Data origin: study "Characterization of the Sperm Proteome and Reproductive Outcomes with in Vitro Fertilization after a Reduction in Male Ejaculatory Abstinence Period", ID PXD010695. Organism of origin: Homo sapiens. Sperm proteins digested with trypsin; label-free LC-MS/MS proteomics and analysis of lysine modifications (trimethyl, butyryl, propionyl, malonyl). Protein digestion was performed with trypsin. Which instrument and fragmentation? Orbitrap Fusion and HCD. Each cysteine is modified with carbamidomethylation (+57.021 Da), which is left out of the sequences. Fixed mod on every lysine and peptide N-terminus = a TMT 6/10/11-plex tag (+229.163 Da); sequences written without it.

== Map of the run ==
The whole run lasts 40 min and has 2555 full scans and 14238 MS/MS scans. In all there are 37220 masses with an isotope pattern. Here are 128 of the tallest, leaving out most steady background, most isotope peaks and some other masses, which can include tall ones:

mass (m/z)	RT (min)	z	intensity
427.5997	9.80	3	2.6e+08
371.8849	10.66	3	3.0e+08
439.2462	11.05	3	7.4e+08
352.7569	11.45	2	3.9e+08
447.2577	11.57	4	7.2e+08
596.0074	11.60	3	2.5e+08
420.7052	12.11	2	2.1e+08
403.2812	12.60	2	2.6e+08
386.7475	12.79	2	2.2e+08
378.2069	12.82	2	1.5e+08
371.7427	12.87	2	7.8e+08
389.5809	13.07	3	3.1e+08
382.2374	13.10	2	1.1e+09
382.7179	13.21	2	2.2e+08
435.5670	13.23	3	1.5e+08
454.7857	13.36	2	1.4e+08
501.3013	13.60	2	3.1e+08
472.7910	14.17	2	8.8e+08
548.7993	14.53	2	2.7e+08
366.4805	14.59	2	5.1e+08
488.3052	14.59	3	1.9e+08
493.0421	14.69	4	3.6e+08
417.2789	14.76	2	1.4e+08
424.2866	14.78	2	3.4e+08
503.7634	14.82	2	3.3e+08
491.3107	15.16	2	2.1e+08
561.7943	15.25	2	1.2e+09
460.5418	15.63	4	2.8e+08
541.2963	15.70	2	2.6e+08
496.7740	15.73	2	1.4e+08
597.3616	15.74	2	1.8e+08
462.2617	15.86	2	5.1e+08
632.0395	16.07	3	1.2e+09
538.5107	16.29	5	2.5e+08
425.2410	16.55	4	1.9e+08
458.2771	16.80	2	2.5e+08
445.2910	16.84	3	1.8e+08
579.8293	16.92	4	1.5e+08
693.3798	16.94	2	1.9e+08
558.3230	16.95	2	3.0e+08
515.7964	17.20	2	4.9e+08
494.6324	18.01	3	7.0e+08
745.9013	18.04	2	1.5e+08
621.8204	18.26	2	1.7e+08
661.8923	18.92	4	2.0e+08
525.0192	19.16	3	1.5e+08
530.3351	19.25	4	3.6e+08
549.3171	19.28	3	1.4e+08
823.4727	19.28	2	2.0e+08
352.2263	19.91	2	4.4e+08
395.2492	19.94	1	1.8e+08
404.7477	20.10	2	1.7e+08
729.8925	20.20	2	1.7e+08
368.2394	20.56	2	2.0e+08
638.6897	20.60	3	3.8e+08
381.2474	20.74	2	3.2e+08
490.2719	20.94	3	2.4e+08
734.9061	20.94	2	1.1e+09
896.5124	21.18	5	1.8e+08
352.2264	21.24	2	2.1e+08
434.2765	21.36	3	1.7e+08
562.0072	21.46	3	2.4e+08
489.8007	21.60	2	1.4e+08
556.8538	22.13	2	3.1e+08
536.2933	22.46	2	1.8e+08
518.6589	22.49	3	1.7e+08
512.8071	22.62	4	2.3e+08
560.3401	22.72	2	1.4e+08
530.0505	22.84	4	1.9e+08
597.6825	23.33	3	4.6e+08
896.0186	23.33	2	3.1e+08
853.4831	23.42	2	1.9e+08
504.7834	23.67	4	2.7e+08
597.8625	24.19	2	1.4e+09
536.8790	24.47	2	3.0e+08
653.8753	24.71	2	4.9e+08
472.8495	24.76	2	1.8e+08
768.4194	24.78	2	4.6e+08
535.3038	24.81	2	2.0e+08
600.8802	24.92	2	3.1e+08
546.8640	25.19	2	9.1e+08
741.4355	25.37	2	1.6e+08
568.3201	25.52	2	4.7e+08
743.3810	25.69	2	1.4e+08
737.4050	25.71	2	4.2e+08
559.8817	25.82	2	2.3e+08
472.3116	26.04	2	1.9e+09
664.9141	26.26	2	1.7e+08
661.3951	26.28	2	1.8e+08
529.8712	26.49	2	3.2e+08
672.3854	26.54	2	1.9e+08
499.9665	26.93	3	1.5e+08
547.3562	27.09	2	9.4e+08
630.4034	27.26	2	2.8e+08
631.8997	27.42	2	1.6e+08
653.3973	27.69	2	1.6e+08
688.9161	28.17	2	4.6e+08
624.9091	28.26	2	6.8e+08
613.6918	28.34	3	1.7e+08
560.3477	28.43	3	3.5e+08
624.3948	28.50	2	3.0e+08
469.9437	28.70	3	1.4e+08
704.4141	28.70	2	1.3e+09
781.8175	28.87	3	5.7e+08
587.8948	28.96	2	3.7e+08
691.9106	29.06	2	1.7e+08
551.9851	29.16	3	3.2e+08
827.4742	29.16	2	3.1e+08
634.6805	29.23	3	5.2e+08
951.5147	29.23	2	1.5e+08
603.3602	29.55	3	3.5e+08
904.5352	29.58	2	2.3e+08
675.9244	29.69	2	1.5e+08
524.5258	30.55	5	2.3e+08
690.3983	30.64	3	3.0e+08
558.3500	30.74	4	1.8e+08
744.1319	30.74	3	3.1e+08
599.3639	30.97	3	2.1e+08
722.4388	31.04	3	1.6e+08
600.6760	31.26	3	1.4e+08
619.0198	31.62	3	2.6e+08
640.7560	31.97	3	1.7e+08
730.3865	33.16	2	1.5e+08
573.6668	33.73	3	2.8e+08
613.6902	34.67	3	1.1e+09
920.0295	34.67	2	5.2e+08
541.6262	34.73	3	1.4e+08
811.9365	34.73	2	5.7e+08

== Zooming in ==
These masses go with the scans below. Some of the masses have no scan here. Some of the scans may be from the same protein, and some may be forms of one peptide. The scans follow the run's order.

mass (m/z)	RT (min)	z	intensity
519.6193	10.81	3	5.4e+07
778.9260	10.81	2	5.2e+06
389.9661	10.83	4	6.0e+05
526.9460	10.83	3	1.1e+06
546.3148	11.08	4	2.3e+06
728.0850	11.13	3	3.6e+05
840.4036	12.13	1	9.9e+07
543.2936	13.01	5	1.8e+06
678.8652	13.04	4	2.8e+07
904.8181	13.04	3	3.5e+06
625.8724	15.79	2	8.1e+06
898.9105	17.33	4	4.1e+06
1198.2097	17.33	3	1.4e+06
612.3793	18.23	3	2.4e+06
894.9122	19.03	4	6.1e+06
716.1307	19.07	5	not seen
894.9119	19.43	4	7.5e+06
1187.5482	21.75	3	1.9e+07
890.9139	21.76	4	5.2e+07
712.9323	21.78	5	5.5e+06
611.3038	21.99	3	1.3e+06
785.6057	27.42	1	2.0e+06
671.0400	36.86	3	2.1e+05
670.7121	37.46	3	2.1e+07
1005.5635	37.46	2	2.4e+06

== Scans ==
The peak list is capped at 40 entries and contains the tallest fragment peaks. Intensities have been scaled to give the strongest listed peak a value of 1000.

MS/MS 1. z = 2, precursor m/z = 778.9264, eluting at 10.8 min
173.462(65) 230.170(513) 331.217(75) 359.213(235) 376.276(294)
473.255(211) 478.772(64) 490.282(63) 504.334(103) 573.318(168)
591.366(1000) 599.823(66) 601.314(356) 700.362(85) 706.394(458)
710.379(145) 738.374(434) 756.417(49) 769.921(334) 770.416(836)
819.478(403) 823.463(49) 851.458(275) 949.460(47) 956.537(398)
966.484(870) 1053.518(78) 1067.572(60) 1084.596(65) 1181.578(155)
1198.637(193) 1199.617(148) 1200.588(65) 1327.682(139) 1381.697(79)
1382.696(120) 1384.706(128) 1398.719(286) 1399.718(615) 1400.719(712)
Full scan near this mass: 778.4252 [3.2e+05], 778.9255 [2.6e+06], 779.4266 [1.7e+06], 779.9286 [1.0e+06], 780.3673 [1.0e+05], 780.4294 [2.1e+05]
Rank 1: ENQHLDSQK, 99%
Source protein: A-kinase anchor protein 4 (AKAP4, Q5JQC9)
Peak annotations: tag ion = 230.170 | a1 = 331.217 | b1 = 359.213 | y1 = 376.276 | b2 = 473.255 | y6(2+) = 478.772 | y2 = 504.334 | a3 = 573.318 | y3 = 591.366 | y8(2+) = 599.823 | b3 = 601.314 | y4 = 706.394 | a4 = 710.379 | b4 = 738.374 | precursor-H2O(2+) = 769.921 | precursor-NH3(2+) = 770.416 | y5 = 819.478 | a5 = 823.463 | b5 = 851.458 | b6-NH3 = 949.460 | y6 = 956.537 | b6 = 966.484 | b7 = 1053.518 | y7-NH3 = 1067.572 | y7 = 1084.596 | b8 = 1181.578 | y8 = 1198.637

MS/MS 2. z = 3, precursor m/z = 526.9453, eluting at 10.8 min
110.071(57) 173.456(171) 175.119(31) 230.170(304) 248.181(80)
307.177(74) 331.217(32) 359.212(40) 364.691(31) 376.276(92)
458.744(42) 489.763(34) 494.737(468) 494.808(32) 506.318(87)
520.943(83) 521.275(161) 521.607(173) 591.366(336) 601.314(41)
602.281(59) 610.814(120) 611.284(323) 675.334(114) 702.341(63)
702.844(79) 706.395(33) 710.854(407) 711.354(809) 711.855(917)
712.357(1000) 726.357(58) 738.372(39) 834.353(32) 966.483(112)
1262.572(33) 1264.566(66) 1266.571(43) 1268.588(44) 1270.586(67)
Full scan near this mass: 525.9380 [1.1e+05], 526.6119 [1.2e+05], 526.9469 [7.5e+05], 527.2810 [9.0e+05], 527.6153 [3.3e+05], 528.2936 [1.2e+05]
Relative to scan 1, the neutral mass is about 21.98 Da heavier. The peaks in common include that scan's b1, b3, b4, y1 and y3. Shifted by that mass, divided by the ion's charge: that scan's y6(2+) to 489.763, y8(2+) to 610.814.
Rank 1: ENQHLDSQK + a sodium ion in place of a proton (+21.982 Da) (site open), 90%
Source protein: A-kinase anchor protein 4 (AKAP4, Q5JQC9)
Peak annotations: imm H = 110.071 | tag ion = 230.170 | a1 = 331.217 | b1 = 359.212 | y4(2+) = 364.691 | y1 = 376.276 | y6(2+) = 489.763 | b6(2+) = 494.737 | precursor-H2O(3+) = 520.943 | precursor-NH3(3+) = 521.275 | precursor-NH3(3+)+i = 521.607 | y3 = 591.366 | b3 = 601.314 | b8(2+) = 602.281 | y8(2+) = 610.814 | y4-NH3 = 711.354 | b4 = 738.372

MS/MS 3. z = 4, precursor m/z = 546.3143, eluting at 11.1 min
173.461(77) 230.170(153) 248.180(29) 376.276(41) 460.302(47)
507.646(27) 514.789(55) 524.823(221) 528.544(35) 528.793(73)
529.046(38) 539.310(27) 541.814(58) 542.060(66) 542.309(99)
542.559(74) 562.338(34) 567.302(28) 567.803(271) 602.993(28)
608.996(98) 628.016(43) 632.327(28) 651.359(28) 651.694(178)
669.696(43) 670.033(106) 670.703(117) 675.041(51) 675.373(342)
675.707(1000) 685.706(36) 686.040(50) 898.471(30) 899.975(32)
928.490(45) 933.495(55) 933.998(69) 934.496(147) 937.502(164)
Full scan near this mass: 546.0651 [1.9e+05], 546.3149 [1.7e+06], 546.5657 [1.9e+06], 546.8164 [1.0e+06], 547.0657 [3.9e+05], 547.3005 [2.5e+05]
Rank 1: ACSNKDEKGEK, 99%
Source protein: A-kinase anchor protein 4 (AKAP4, Q5JQC9)
Peak annotations: tag ion = 230.170 | y1 = 376.276 | y4(2+) = 460.302 | y7(3+) = 507.646 | y5(2+) = 524.823 | precursor-H2O(4+) = 541.814 | precursor-NH3(4+) = 542.060 | precursor-NH3(4+)+i = 542.309 | precursor-NH3(4+)+2i = 542.559 | y3 = 562.338 | b6(2+) = 567.803 | b10(3+) = 602.993 | y10(3+) = 628.016 | b7(2+) = 632.327

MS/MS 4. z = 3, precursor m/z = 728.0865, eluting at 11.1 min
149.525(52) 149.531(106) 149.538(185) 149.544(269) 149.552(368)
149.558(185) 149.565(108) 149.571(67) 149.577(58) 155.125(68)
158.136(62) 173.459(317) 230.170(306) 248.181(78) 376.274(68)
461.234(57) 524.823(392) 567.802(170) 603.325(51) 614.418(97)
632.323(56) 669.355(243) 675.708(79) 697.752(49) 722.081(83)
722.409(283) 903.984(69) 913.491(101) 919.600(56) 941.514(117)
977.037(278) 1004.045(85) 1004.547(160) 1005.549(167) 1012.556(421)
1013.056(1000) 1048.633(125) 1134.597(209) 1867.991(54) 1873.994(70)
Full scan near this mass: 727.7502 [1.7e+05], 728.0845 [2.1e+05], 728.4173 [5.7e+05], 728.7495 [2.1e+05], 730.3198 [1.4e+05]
The same neutral mass as scan 3, in a different charge state and at about the same time. Shared peaks include scan 3's b6(2+), b7(2+), y1 and y5(2+).
Rank 1: ACSNKDEKGEK, 90%
Source protein: A-kinase anchor protein 4 (AKAP4, Q5JQC9)
Peak annotations: tag ion = 230.170 | y1 = 376.274 | b2 = 461.234 | y5(2+) = 524.823 | b6(2+) = 567.802 | b7(2+) = 632.323 | precursor-H2O(3+) = 722.081 | precursor-NH3(3+) = 722.409 | b10(2+) = 903.984 | y4 = 919.600 | y10(2+) = 941.514 | y5 = 1048.633 | b6 = 1134.597

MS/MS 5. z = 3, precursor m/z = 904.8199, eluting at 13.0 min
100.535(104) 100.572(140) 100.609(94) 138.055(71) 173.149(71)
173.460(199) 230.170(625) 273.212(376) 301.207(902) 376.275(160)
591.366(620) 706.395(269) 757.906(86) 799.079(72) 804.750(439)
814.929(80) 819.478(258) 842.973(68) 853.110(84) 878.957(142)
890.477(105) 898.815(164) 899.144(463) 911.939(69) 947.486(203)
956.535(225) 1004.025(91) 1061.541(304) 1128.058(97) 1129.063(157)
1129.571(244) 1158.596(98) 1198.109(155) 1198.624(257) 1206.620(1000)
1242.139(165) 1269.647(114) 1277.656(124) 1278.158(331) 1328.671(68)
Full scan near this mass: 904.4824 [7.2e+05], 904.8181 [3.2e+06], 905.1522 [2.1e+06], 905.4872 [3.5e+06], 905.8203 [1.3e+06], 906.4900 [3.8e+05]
Against scan 1, the neutral mass is about 1155.60 Da heavier. The peaks in common include scan 1's y1, y3, y4, y5 and y6.
Rank 1: APGPSTCQKENQHLDSQK, 99%
Source protein: A-kinase anchor protein 4 (AKAP4, Q5JQC9)
Peak annotations: tag ion = 230.170 | a1 = 273.212 | b1 = 301.207 | y1 = 376.275 | y3 = 591.366 | y4 = 706.395 | b10(2+) = 757.906 | y17(3+) = 804.750 | b11(2+) = 814.929 | y5 = 819.478 | y10(2+) = 842.973 | b12(2+) = 878.957 | precursor-H2O(3+) = 898.815 | precursor-NH3(3+) = 899.144 | b13(2+) = 947.486 | y6 = 956.535 | b14(2+) = 1004.025 | b15(2+) = 1061.541 | y17-NH3(2+) = 1198.109 | y17(2+) = 1206.620

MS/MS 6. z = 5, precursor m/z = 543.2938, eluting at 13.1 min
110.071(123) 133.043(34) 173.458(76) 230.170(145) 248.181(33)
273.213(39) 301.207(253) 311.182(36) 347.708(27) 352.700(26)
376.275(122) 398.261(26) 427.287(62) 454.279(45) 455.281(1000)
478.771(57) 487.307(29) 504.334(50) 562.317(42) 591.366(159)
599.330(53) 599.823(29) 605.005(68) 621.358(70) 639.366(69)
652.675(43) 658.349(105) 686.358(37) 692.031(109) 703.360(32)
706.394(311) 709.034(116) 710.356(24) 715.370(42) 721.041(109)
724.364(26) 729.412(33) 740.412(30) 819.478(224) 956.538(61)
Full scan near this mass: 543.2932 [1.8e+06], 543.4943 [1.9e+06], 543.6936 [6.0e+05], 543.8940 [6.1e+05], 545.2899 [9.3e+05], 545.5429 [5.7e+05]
Same neutral mass as scan 5, at another charge and at about the same time. The peaks in common include scan 5's b1, y1, y3, y4, y5 and y6.
Rank 1: APGPSTCQKENQHLDSQK, 99%
Source protein: A-kinase anchor protein 4 (AKAP4, Q5JQC9)
Peak annotations: imm H = 110.071 | imm C(cam) = 133.043 | tag ion = 230.170 | a1 = 273.213 | b1 = 301.207 | y1 = 376.275 | b2 = 398.261 | a3 = 427.287 | b3 = 455.281 | y6(2+) = 478.771 | y2-NH3 = 487.307 | y2 = 504.334 | y10(3+) = 562.317 | y3 = 591.366 | y8(2+) = 599.823 | y11(3+) = 605.005 | b5-H2O = 621.358 | b5 = 639.366 | y12(3+) = 658.349 | y13(3+) = 692.031 | y4 = 706.394 | y14(3+) = 721.041 | int. QKEN = 729.412 | b6 = 740.412 | y5 = 819.478 | y6 = 956.538

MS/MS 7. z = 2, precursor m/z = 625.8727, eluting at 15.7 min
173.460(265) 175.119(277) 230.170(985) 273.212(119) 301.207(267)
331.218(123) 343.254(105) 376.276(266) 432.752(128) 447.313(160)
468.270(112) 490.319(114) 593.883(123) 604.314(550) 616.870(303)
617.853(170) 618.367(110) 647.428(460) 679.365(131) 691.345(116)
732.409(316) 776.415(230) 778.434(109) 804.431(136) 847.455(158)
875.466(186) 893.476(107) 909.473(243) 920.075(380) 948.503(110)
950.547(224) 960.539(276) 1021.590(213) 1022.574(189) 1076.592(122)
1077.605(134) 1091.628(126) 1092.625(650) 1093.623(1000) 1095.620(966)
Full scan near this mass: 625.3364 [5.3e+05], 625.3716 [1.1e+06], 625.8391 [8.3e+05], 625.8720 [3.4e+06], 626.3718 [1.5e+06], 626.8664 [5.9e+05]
Rank 1: ASTDSLAK, 98%
Source protein: A-kinase anchor protein 4 (AKAP4, Q5JQC9)
Peak annotations: tag ion = 230.170 | a1 = 273.212 | b1 = 301.207 | y1 = 376.276 | y2 = 447.313 | b4 = 604.314 | precursor-H2O(2+) = 616.870 | y4 = 647.428 | b5 = 691.345 | b6 = 804.431 | b7 = 875.466

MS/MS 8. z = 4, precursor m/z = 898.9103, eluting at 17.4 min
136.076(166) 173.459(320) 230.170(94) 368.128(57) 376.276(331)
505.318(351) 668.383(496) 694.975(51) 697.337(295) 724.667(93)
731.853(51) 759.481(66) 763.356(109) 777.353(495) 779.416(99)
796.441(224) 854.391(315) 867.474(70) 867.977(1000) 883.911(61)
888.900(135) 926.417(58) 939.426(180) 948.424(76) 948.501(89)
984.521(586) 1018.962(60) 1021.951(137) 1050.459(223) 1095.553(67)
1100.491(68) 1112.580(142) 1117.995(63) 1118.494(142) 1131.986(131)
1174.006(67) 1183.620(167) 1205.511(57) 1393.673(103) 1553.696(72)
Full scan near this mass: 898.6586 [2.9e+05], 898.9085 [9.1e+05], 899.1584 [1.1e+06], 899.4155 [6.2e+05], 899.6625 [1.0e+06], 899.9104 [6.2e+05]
Rank 1: GKDTCEEDCPGSTM[Oxidation]GYM[Oxidation]AQSTQYEK, 99%
Source protein: A-kinase anchor protein 4 (AKAP4, Q5JQC9)
Peak annotations: imm Y = 136.076 | tag ion = 230.170 | int. M[Oxidation]GY = 368.128 | y1 = 376.276 | y2 = 505.318 | y3 = 668.383 | b8(2+) = 697.337 | b3 = 759.481 | b9(2+) = 777.353 | y4-NH3 = 779.416 | y4 = 796.441 | b11(2+) = 854.391 | b12-H2O(2+) = 888.900 | b13-H2O(2+) = 939.426 | b13(2+) = 948.424 | y6 = 984.521 | b14(2+) = 1021.951 | b15(2+) = 1050.459 | y7-NH3 = 1095.553 | y17(2+) = 1100.491 | y7 = 1112.580 | b16(2+) = 1131.986 | y8 = 1183.620 | b17(2+) = 1205.511 | b8 = 1393.673 | b9 = 1553.696

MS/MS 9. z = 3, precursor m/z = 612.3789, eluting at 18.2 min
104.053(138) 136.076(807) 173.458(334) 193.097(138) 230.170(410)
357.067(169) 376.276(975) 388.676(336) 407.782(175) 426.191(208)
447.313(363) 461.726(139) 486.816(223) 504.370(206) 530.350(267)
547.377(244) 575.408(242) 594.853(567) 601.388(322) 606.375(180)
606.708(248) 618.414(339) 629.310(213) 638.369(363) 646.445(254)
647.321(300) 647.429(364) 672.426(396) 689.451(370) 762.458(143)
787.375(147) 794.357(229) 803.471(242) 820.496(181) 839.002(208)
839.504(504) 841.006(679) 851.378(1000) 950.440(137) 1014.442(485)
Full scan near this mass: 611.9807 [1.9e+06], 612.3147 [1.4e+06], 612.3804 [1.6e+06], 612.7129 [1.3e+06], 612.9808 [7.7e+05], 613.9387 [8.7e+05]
Compared with scan 7, this peptide measures about 584.38 Da heavier. The peaks in common include scan 7's y1, y2 and y4.
Rank 1: KINASTDSLAK, 99%
Source protein: A-kinase anchor protein 4 (AKAP4, Q5JQC9)
Peak annotations: tag ion = 230.170 | y1 = 376.276 | b3(2+) = 407.782 | y2 = 447.313 | b5(2+) = 486.816 | b7(2+) = 594.853 | precursor-H2O(3+) = 606.375 | precursor-NH3(3+) = 606.708 | b8(2+) = 638.369 | y4 = 647.429 | y5 = 762.458

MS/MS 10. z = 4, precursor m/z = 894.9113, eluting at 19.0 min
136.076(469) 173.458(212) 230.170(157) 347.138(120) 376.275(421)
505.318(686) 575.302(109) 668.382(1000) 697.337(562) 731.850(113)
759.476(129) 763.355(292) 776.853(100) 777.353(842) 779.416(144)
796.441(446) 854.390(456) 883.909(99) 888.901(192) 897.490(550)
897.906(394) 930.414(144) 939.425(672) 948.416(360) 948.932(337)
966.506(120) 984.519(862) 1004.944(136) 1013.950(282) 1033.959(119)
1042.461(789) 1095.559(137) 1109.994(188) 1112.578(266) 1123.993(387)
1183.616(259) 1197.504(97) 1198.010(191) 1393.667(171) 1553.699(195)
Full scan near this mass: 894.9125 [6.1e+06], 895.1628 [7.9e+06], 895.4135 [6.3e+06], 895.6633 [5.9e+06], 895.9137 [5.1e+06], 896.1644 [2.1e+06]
Compared with scan 8, the neutral mass is about 16.00 Da lighter. Shared peaks include that scan's b11(2+), y1, y2, y3, y4, y6, y7 and y8. Shifted by that mass, divided by the ion's charge: that scan's b14(2+) to 1013.950, b15(2+) to 1042.461, b16(2+) to 1123.993, b17(2+) to 1197.504.
Rank 1: GKDTCEEDCPGSTMGYM[Oxidation]AQSTQYEK, 99%
Source protein: A-kinase anchor protein 4 (AKAP4, Q5JQC9)
Peak annotations: imm Y = 136.076 | tag ion = 230.170 | int. M[Oxidation]AQ = 347.138 | y1 = 376.275 | y2 = 505.318 | b6(2+) = 575.302 | y3 = 668.382 | b8(2+) = 697.337 | b3 = 759.476 | b9(2+) = 777.353 | y4-NH3 = 779.416 | y4 = 796.441 | b11(2+) = 854.390 | b12-H2O(2+) = 888.901 | y5 = 897.490 | b12(2+) = 897.906 | b13-H2O(2+) = 939.425 | y6-H2O = 966.506 | y6 = 984.519 | b14-H2O(2+) = 1004.944 | b14(2+) = 1013.950 | b15(2+) = 1042.461 | y7-NH3 = 1095.559 | y7 = 1112.578 | b16(2+) = 1123.993 | y8 = 1183.616 | b17(2+) = 1197.504 | b17(2+)+i = 1198.010 | b8 = 1393.667 | b9 = 1553.699

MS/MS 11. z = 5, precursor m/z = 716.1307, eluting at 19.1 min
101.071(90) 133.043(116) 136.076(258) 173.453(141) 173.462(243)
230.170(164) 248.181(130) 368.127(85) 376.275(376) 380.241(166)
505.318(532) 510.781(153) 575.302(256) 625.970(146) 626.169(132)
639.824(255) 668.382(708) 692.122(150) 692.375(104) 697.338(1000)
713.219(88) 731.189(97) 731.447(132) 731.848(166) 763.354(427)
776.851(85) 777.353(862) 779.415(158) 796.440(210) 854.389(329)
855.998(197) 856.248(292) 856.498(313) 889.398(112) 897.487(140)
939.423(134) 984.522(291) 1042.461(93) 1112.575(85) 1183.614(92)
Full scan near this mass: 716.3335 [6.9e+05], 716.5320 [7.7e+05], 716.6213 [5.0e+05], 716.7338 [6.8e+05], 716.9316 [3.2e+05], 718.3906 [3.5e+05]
Same neutral mass as scan 10, at another charge and at about the same time. The peaks in common include scan 10's y1, y2, y3, y4, y5, y6, y7 and y8.
Rank 1: GKDTCEEDCPGSTMGYM[Oxidation]AQSTQYEK, 85%; GKDTCEEDCPGSTM[Oxidation]GYMAQSTQYEK, 15%
Same sequence; the site is what is uncertain.
Source protein: A-kinase anchor protein 4 (AKAP4, Q5JQC9)
Peak annotations for the leading candidate: imm Q = 101.071 | imm C(cam) = 133.043 | imm Y = 136.076 | tag ion = 230.170 | int. GYM[Oxidation] = 368.127 | y1 = 376.275 | b3(2+) = 380.241 | y2 = 505.318 | b5(2+) = 510.781 | b6(2+) = 575.302 | b7(2+) = 639.824 | y3 = 668.382 | b8(2+) = 697.338 | b9(2+) = 777.353 | y4-NH3 = 779.415 | y4 = 796.440 | b11(2+) = 854.389 | b12-NH3(2+) = 889.398 | y5 = 897.487 | b13-H2O(2+) = 939.423 | y6 = 984.522 | b15(2+) = 1042.461 | y7 = 1112.575 | y8 = 1183.614

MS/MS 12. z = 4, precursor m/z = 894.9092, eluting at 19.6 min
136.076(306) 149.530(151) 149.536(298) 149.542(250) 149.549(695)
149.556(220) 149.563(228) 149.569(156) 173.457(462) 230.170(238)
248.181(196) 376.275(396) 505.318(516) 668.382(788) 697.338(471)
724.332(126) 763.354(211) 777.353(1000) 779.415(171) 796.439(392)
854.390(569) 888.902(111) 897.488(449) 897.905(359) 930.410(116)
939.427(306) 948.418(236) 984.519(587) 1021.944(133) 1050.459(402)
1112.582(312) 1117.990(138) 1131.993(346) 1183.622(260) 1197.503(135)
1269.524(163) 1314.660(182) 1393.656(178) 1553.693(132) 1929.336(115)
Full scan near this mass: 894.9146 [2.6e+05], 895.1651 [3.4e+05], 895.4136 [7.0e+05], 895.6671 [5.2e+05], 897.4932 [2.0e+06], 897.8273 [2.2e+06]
Same precursor as scan 10. A modification may sit on another residue here, which would move the fragments between the two sites. Recurring here: scan 10's y1, y2, y3, y4, y5, y6, y7 and y8.
Rank 1: GKDTCEEDCPGSTM[Oxidation]GYMAQSTQYEK, 99%
Source protein: A-kinase anchor protein 4 (AKAP4, Q5JQC9)
Peak annotations: imm Y = 136.076 | tag ion = 230.170 | y1 = 376.275 | y2 = 505.318 | y3 = 668.382 | b8(2+) = 697.338 | b9(2+) = 777.353 | y4-NH3 = 779.415 | y4 = 796.439 | b11(2+) = 854.390 | b12-H2O(2+) = 888.902 | y5 = 897.488 | b12(2+) = 897.905 | b13-H2O(2+) = 939.427 | b13(2+) = 948.418 | y6 = 984.519 | b14(2+) = 1021.944 | b15(2+) = 1050.459 | y7 = 1112.582 | b16(2+) = 1131.993 | y8 = 1183.622 | b17(2+) = 1197.503 | y9 = 1314.660 | b8 = 1393.656 | b9 = 1553.693

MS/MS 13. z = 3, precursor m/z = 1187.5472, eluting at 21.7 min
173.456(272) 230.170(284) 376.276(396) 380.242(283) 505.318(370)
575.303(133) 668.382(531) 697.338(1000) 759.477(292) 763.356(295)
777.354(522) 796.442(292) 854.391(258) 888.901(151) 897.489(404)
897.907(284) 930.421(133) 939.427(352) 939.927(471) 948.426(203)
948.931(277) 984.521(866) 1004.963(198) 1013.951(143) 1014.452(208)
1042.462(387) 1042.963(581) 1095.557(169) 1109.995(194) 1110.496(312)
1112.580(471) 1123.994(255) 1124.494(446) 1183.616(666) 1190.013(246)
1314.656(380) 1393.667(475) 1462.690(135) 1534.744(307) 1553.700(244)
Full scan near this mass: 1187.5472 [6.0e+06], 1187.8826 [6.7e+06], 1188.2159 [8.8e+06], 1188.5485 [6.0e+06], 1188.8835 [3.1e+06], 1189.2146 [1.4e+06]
Against scan 12, the neutral mass is about 15.99 Da lighter. The peaks in common include scan 12's y2, y3, y4, y5, y6, y7, y8 and y9. Moved by the same mass, divided by the ion's charge: that scan's b14(2+) to 1013.951, b15(2+) to 1042.462, b16(2+) to 1123.994.
Rank 1: GKDTCEEDCPGSTMGYMAQSTQYEK, 99%
Source protein: A-kinase anchor protein 4 (AKAP4, Q5JQC9)
Peak annotations: tag ion = 230.170 | y1 = 376.276 | b3(2+) = 380.242 | y2 = 505.318 | b6(2+) = 575.303 | y3 = 668.382 | b8(2+) = 697.338 | b3 = 759.477 | b9(2+) = 777.354 | y4 = 796.442 | b11(2+) = 854.391 | b12-H2O(2+) = 888.901 | y5 = 897.489 | b12(2+) = 897.907 | b13-H2O(2+) = 939.427 | b13-H2O(2+)+i = 939.927 | b13(2+) = 948.426 | b13(2+)+i = 948.931 | y6 = 984.521 | b14(2+) = 1013.951 | b14(2+)+i = 1014.452 | b15(2+) = 1042.462 | b15(2+)+i = 1042.963 | y7-NH3 = 1095.557 | y7 = 1112.580 | b16(2+) = 1123.994 | b16(2+)+i = 1124.494 | y8 = 1183.616 | y9 = 1314.656 | b8 = 1393.667 | y11 = 1534.744 | b9 = 1553.700

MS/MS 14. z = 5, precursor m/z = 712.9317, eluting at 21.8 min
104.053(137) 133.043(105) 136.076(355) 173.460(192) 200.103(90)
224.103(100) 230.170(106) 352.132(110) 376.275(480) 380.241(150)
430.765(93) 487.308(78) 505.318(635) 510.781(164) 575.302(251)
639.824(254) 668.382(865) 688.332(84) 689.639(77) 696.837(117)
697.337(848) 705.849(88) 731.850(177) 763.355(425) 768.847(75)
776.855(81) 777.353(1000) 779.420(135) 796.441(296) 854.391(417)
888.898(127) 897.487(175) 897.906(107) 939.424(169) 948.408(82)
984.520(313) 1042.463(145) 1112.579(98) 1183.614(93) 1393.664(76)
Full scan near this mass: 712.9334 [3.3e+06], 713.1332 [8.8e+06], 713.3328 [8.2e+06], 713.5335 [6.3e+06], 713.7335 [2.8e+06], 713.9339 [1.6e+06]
Same neutral mass as scan 13, in a different charge state and at about the same time. The peaks in common include that scan's y1, y2, y3, y4, y5, y6, y7 and y8.
Rank 1: GKDTCEEDCPGSTMGYMAQSTQYEK, 99%
Source protein: A-kinase anchor protein 4 (AKAP4, Q5JQC9)
Peak annotations: imm M = 104.053 | imm C(cam) = 133.043 | imm Y = 136.076 | int. AQ = 200.103 | tag ion = 230.170 | int. MGY = 352.132 | y1 = 376.275 | b3(2+) = 380.241 | b4(2+) = 430.765 | y2-H2O = 487.308 | y2 = 505.318 | b5(2+) = 510.781 | b6(2+) = 575.302 | b7(2+) = 639.824 | y3 = 668.382 | b8-H2O(2+) = 688.332 | b8(2+) = 697.337 | b9-NH3(2+) = 768.847 | b9(2+) = 777.353 | y4-NH3 = 779.420 | y4 = 796.441 | b11(2+) = 854.391 | b12-H2O(2+) = 888.898 | y5 = 897.487 | b12(2+) = 897.906 | b13-H2O(2+) = 939.424 | y6 = 984.520 | b15(2+) = 1042.463 | y7 = 1112.579 | y8 = 1183.614 | b8 = 1393.664

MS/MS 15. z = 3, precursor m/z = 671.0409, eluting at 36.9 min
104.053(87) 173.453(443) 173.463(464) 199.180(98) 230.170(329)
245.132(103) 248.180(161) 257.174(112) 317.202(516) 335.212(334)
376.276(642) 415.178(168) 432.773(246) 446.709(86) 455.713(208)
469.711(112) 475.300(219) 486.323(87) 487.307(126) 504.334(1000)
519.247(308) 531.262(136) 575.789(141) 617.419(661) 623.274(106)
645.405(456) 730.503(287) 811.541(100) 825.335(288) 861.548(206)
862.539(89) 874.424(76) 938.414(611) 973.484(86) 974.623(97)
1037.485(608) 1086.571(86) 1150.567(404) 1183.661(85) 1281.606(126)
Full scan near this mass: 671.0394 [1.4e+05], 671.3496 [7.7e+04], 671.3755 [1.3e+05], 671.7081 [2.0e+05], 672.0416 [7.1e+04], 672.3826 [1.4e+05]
Rank 1: M[Oxidation]DMSN[Deamidated]IVLMLIQK, 75%; MDM[Oxidation]SN[Deamidated]IVLMLIQK, 25%
Same sequence; the site is what is uncertain.
Source protein: A-kinase anchor protein 4 (AKAP4, Q5JQC9)
Peak annotations for the leading candidate: imm M = 104.053 | tag ion = 230.170 | int. LM = 245.132 | y1 = 376.276 | y2-H2O = 486.323 | y2-NH3 = 487.307 | y2 = 504.334 | y3 = 617.419 | b3 = 623.274 | y4 = 730.503 | b5 = 825.335 | y5 = 861.548 | b6-CH4SO = 874.424 | b6 = 938.414 | b7-CH4SO = 973.484 | y6 = 974.623 | b7 = 1037.485 | b8-CH4SO = 1086.571 | b8 = 1150.567 | b9 = 1281.606

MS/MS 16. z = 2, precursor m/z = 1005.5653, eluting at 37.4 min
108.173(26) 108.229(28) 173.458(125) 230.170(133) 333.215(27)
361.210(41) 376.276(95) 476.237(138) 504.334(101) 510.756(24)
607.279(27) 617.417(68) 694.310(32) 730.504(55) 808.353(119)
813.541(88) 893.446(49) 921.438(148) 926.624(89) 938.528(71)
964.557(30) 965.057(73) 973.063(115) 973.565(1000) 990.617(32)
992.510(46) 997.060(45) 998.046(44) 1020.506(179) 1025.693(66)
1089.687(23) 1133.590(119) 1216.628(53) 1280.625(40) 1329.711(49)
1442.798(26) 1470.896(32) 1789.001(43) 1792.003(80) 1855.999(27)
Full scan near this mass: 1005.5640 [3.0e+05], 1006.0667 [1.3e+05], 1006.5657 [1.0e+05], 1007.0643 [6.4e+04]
Rank 1: MDMSNIVLM[Oxidation]LIQK, 99%
Source protein: A-kinase anchor protein 4 (AKAP4, Q5JQC9)
Peak annotations: tag ion = 230.170 | a1 = 333.215 | b1 = 361.210 | y1 = 376.276 | b2 = 476.237 | y2 = 504.334 | b3 = 607.279 | y3 = 617.417 | b4 = 694.310 | y4 = 730.504 | b5 = 808.353 | y5-CH4SO = 813.541 | a6 = 893.446 | b6 = 921.438 | y6-CH4SO = 926.624 | precursor-CH4SO(2+) = 973.565 | y6 = 990.617 | a7 = 992.510 | precursor-NH3(2+) = 997.060 | b7 = 1020.506 | y7-CH4SO = 1025.693 | y7 = 1089.687 | b8 = 1133.590 | b9-CH4SO = 1216.628 | b9 = 1280.625 | b10-CH4SO = 1329.711 | b11-CH4SO = 1442.798 | y11-CH4SO = 1470.896

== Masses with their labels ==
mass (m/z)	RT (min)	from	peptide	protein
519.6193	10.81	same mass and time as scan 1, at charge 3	ENQHLDSQK	AKAP4
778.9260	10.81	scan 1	ENQHLDSQK	AKAP4
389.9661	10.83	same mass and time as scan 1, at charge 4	ENQHLDSQK	AKAP4
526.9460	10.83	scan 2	ENQHLDSQK, carrying a sodium ion in place of a proton (+21.982 Da) at an undetermined site	AKAP4
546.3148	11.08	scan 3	ACSNKDEKGEK	AKAP4
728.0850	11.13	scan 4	ACSNKDEKGEK	AKAP4
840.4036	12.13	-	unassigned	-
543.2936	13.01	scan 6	APGPSTCQKENQHLDSQK	AKAP4
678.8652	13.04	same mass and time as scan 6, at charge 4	APGPSTCQKENQHLDSQK	AKAP4
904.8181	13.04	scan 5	APGPSTCQKENQHLDSQK	AKAP4
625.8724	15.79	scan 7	ASTDSLAK	AKAP4
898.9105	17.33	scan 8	GKDTCEEDCPGSTM[Oxidation]GYM[Oxidation]AQSTQYEK	AKAP4
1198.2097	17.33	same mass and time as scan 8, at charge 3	GKDTCEEDCPGSTM[Oxidation]GYM[Oxidation]AQSTQYEK	AKAP4
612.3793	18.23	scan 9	KINASTDSLAK	AKAP4
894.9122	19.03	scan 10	GKDTCEEDCPGSTMGYM[Oxidation]AQSTQYEK	AKAP4
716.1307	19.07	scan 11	GKDTCEEDCPGSTMGYM[Oxidation]AQSTQYEK (site uncertain)	AKAP4
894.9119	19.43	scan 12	GKDTCEEDCPGSTM[Oxidation]GYMAQSTQYEK	AKAP4
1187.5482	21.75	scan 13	GKDTCEEDCPGSTMGYMAQSTQYEK	AKAP4
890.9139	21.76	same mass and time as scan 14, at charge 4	GKDTCEEDCPGSTMGYMAQSTQYEK	AKAP4
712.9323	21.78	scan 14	GKDTCEEDCPGSTMGYMAQSTQYEK	AKAP4
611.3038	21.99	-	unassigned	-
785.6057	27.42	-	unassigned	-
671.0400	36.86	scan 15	M[Oxidation]DMSN[Deamidated]IVLMLIQK (site uncertain)	AKAP4
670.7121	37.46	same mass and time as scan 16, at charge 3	MDMSNIVLM[Oxidation]LIQK	AKAP4
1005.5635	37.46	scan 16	MDMSNIVLM[Oxidation]LIQK	AKAP4

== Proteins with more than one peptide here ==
- Scans 1, 2, 3, 4, 5, 6, 7, 8, 9, 10, 11, 12, 13, 14, 15 and 16: 7 peptides of A-kinase anchor protein 4 (AKAP4, Q5JQC9). These scans cover residues 522-542, 562-586 and 606-636 of its 854 residues.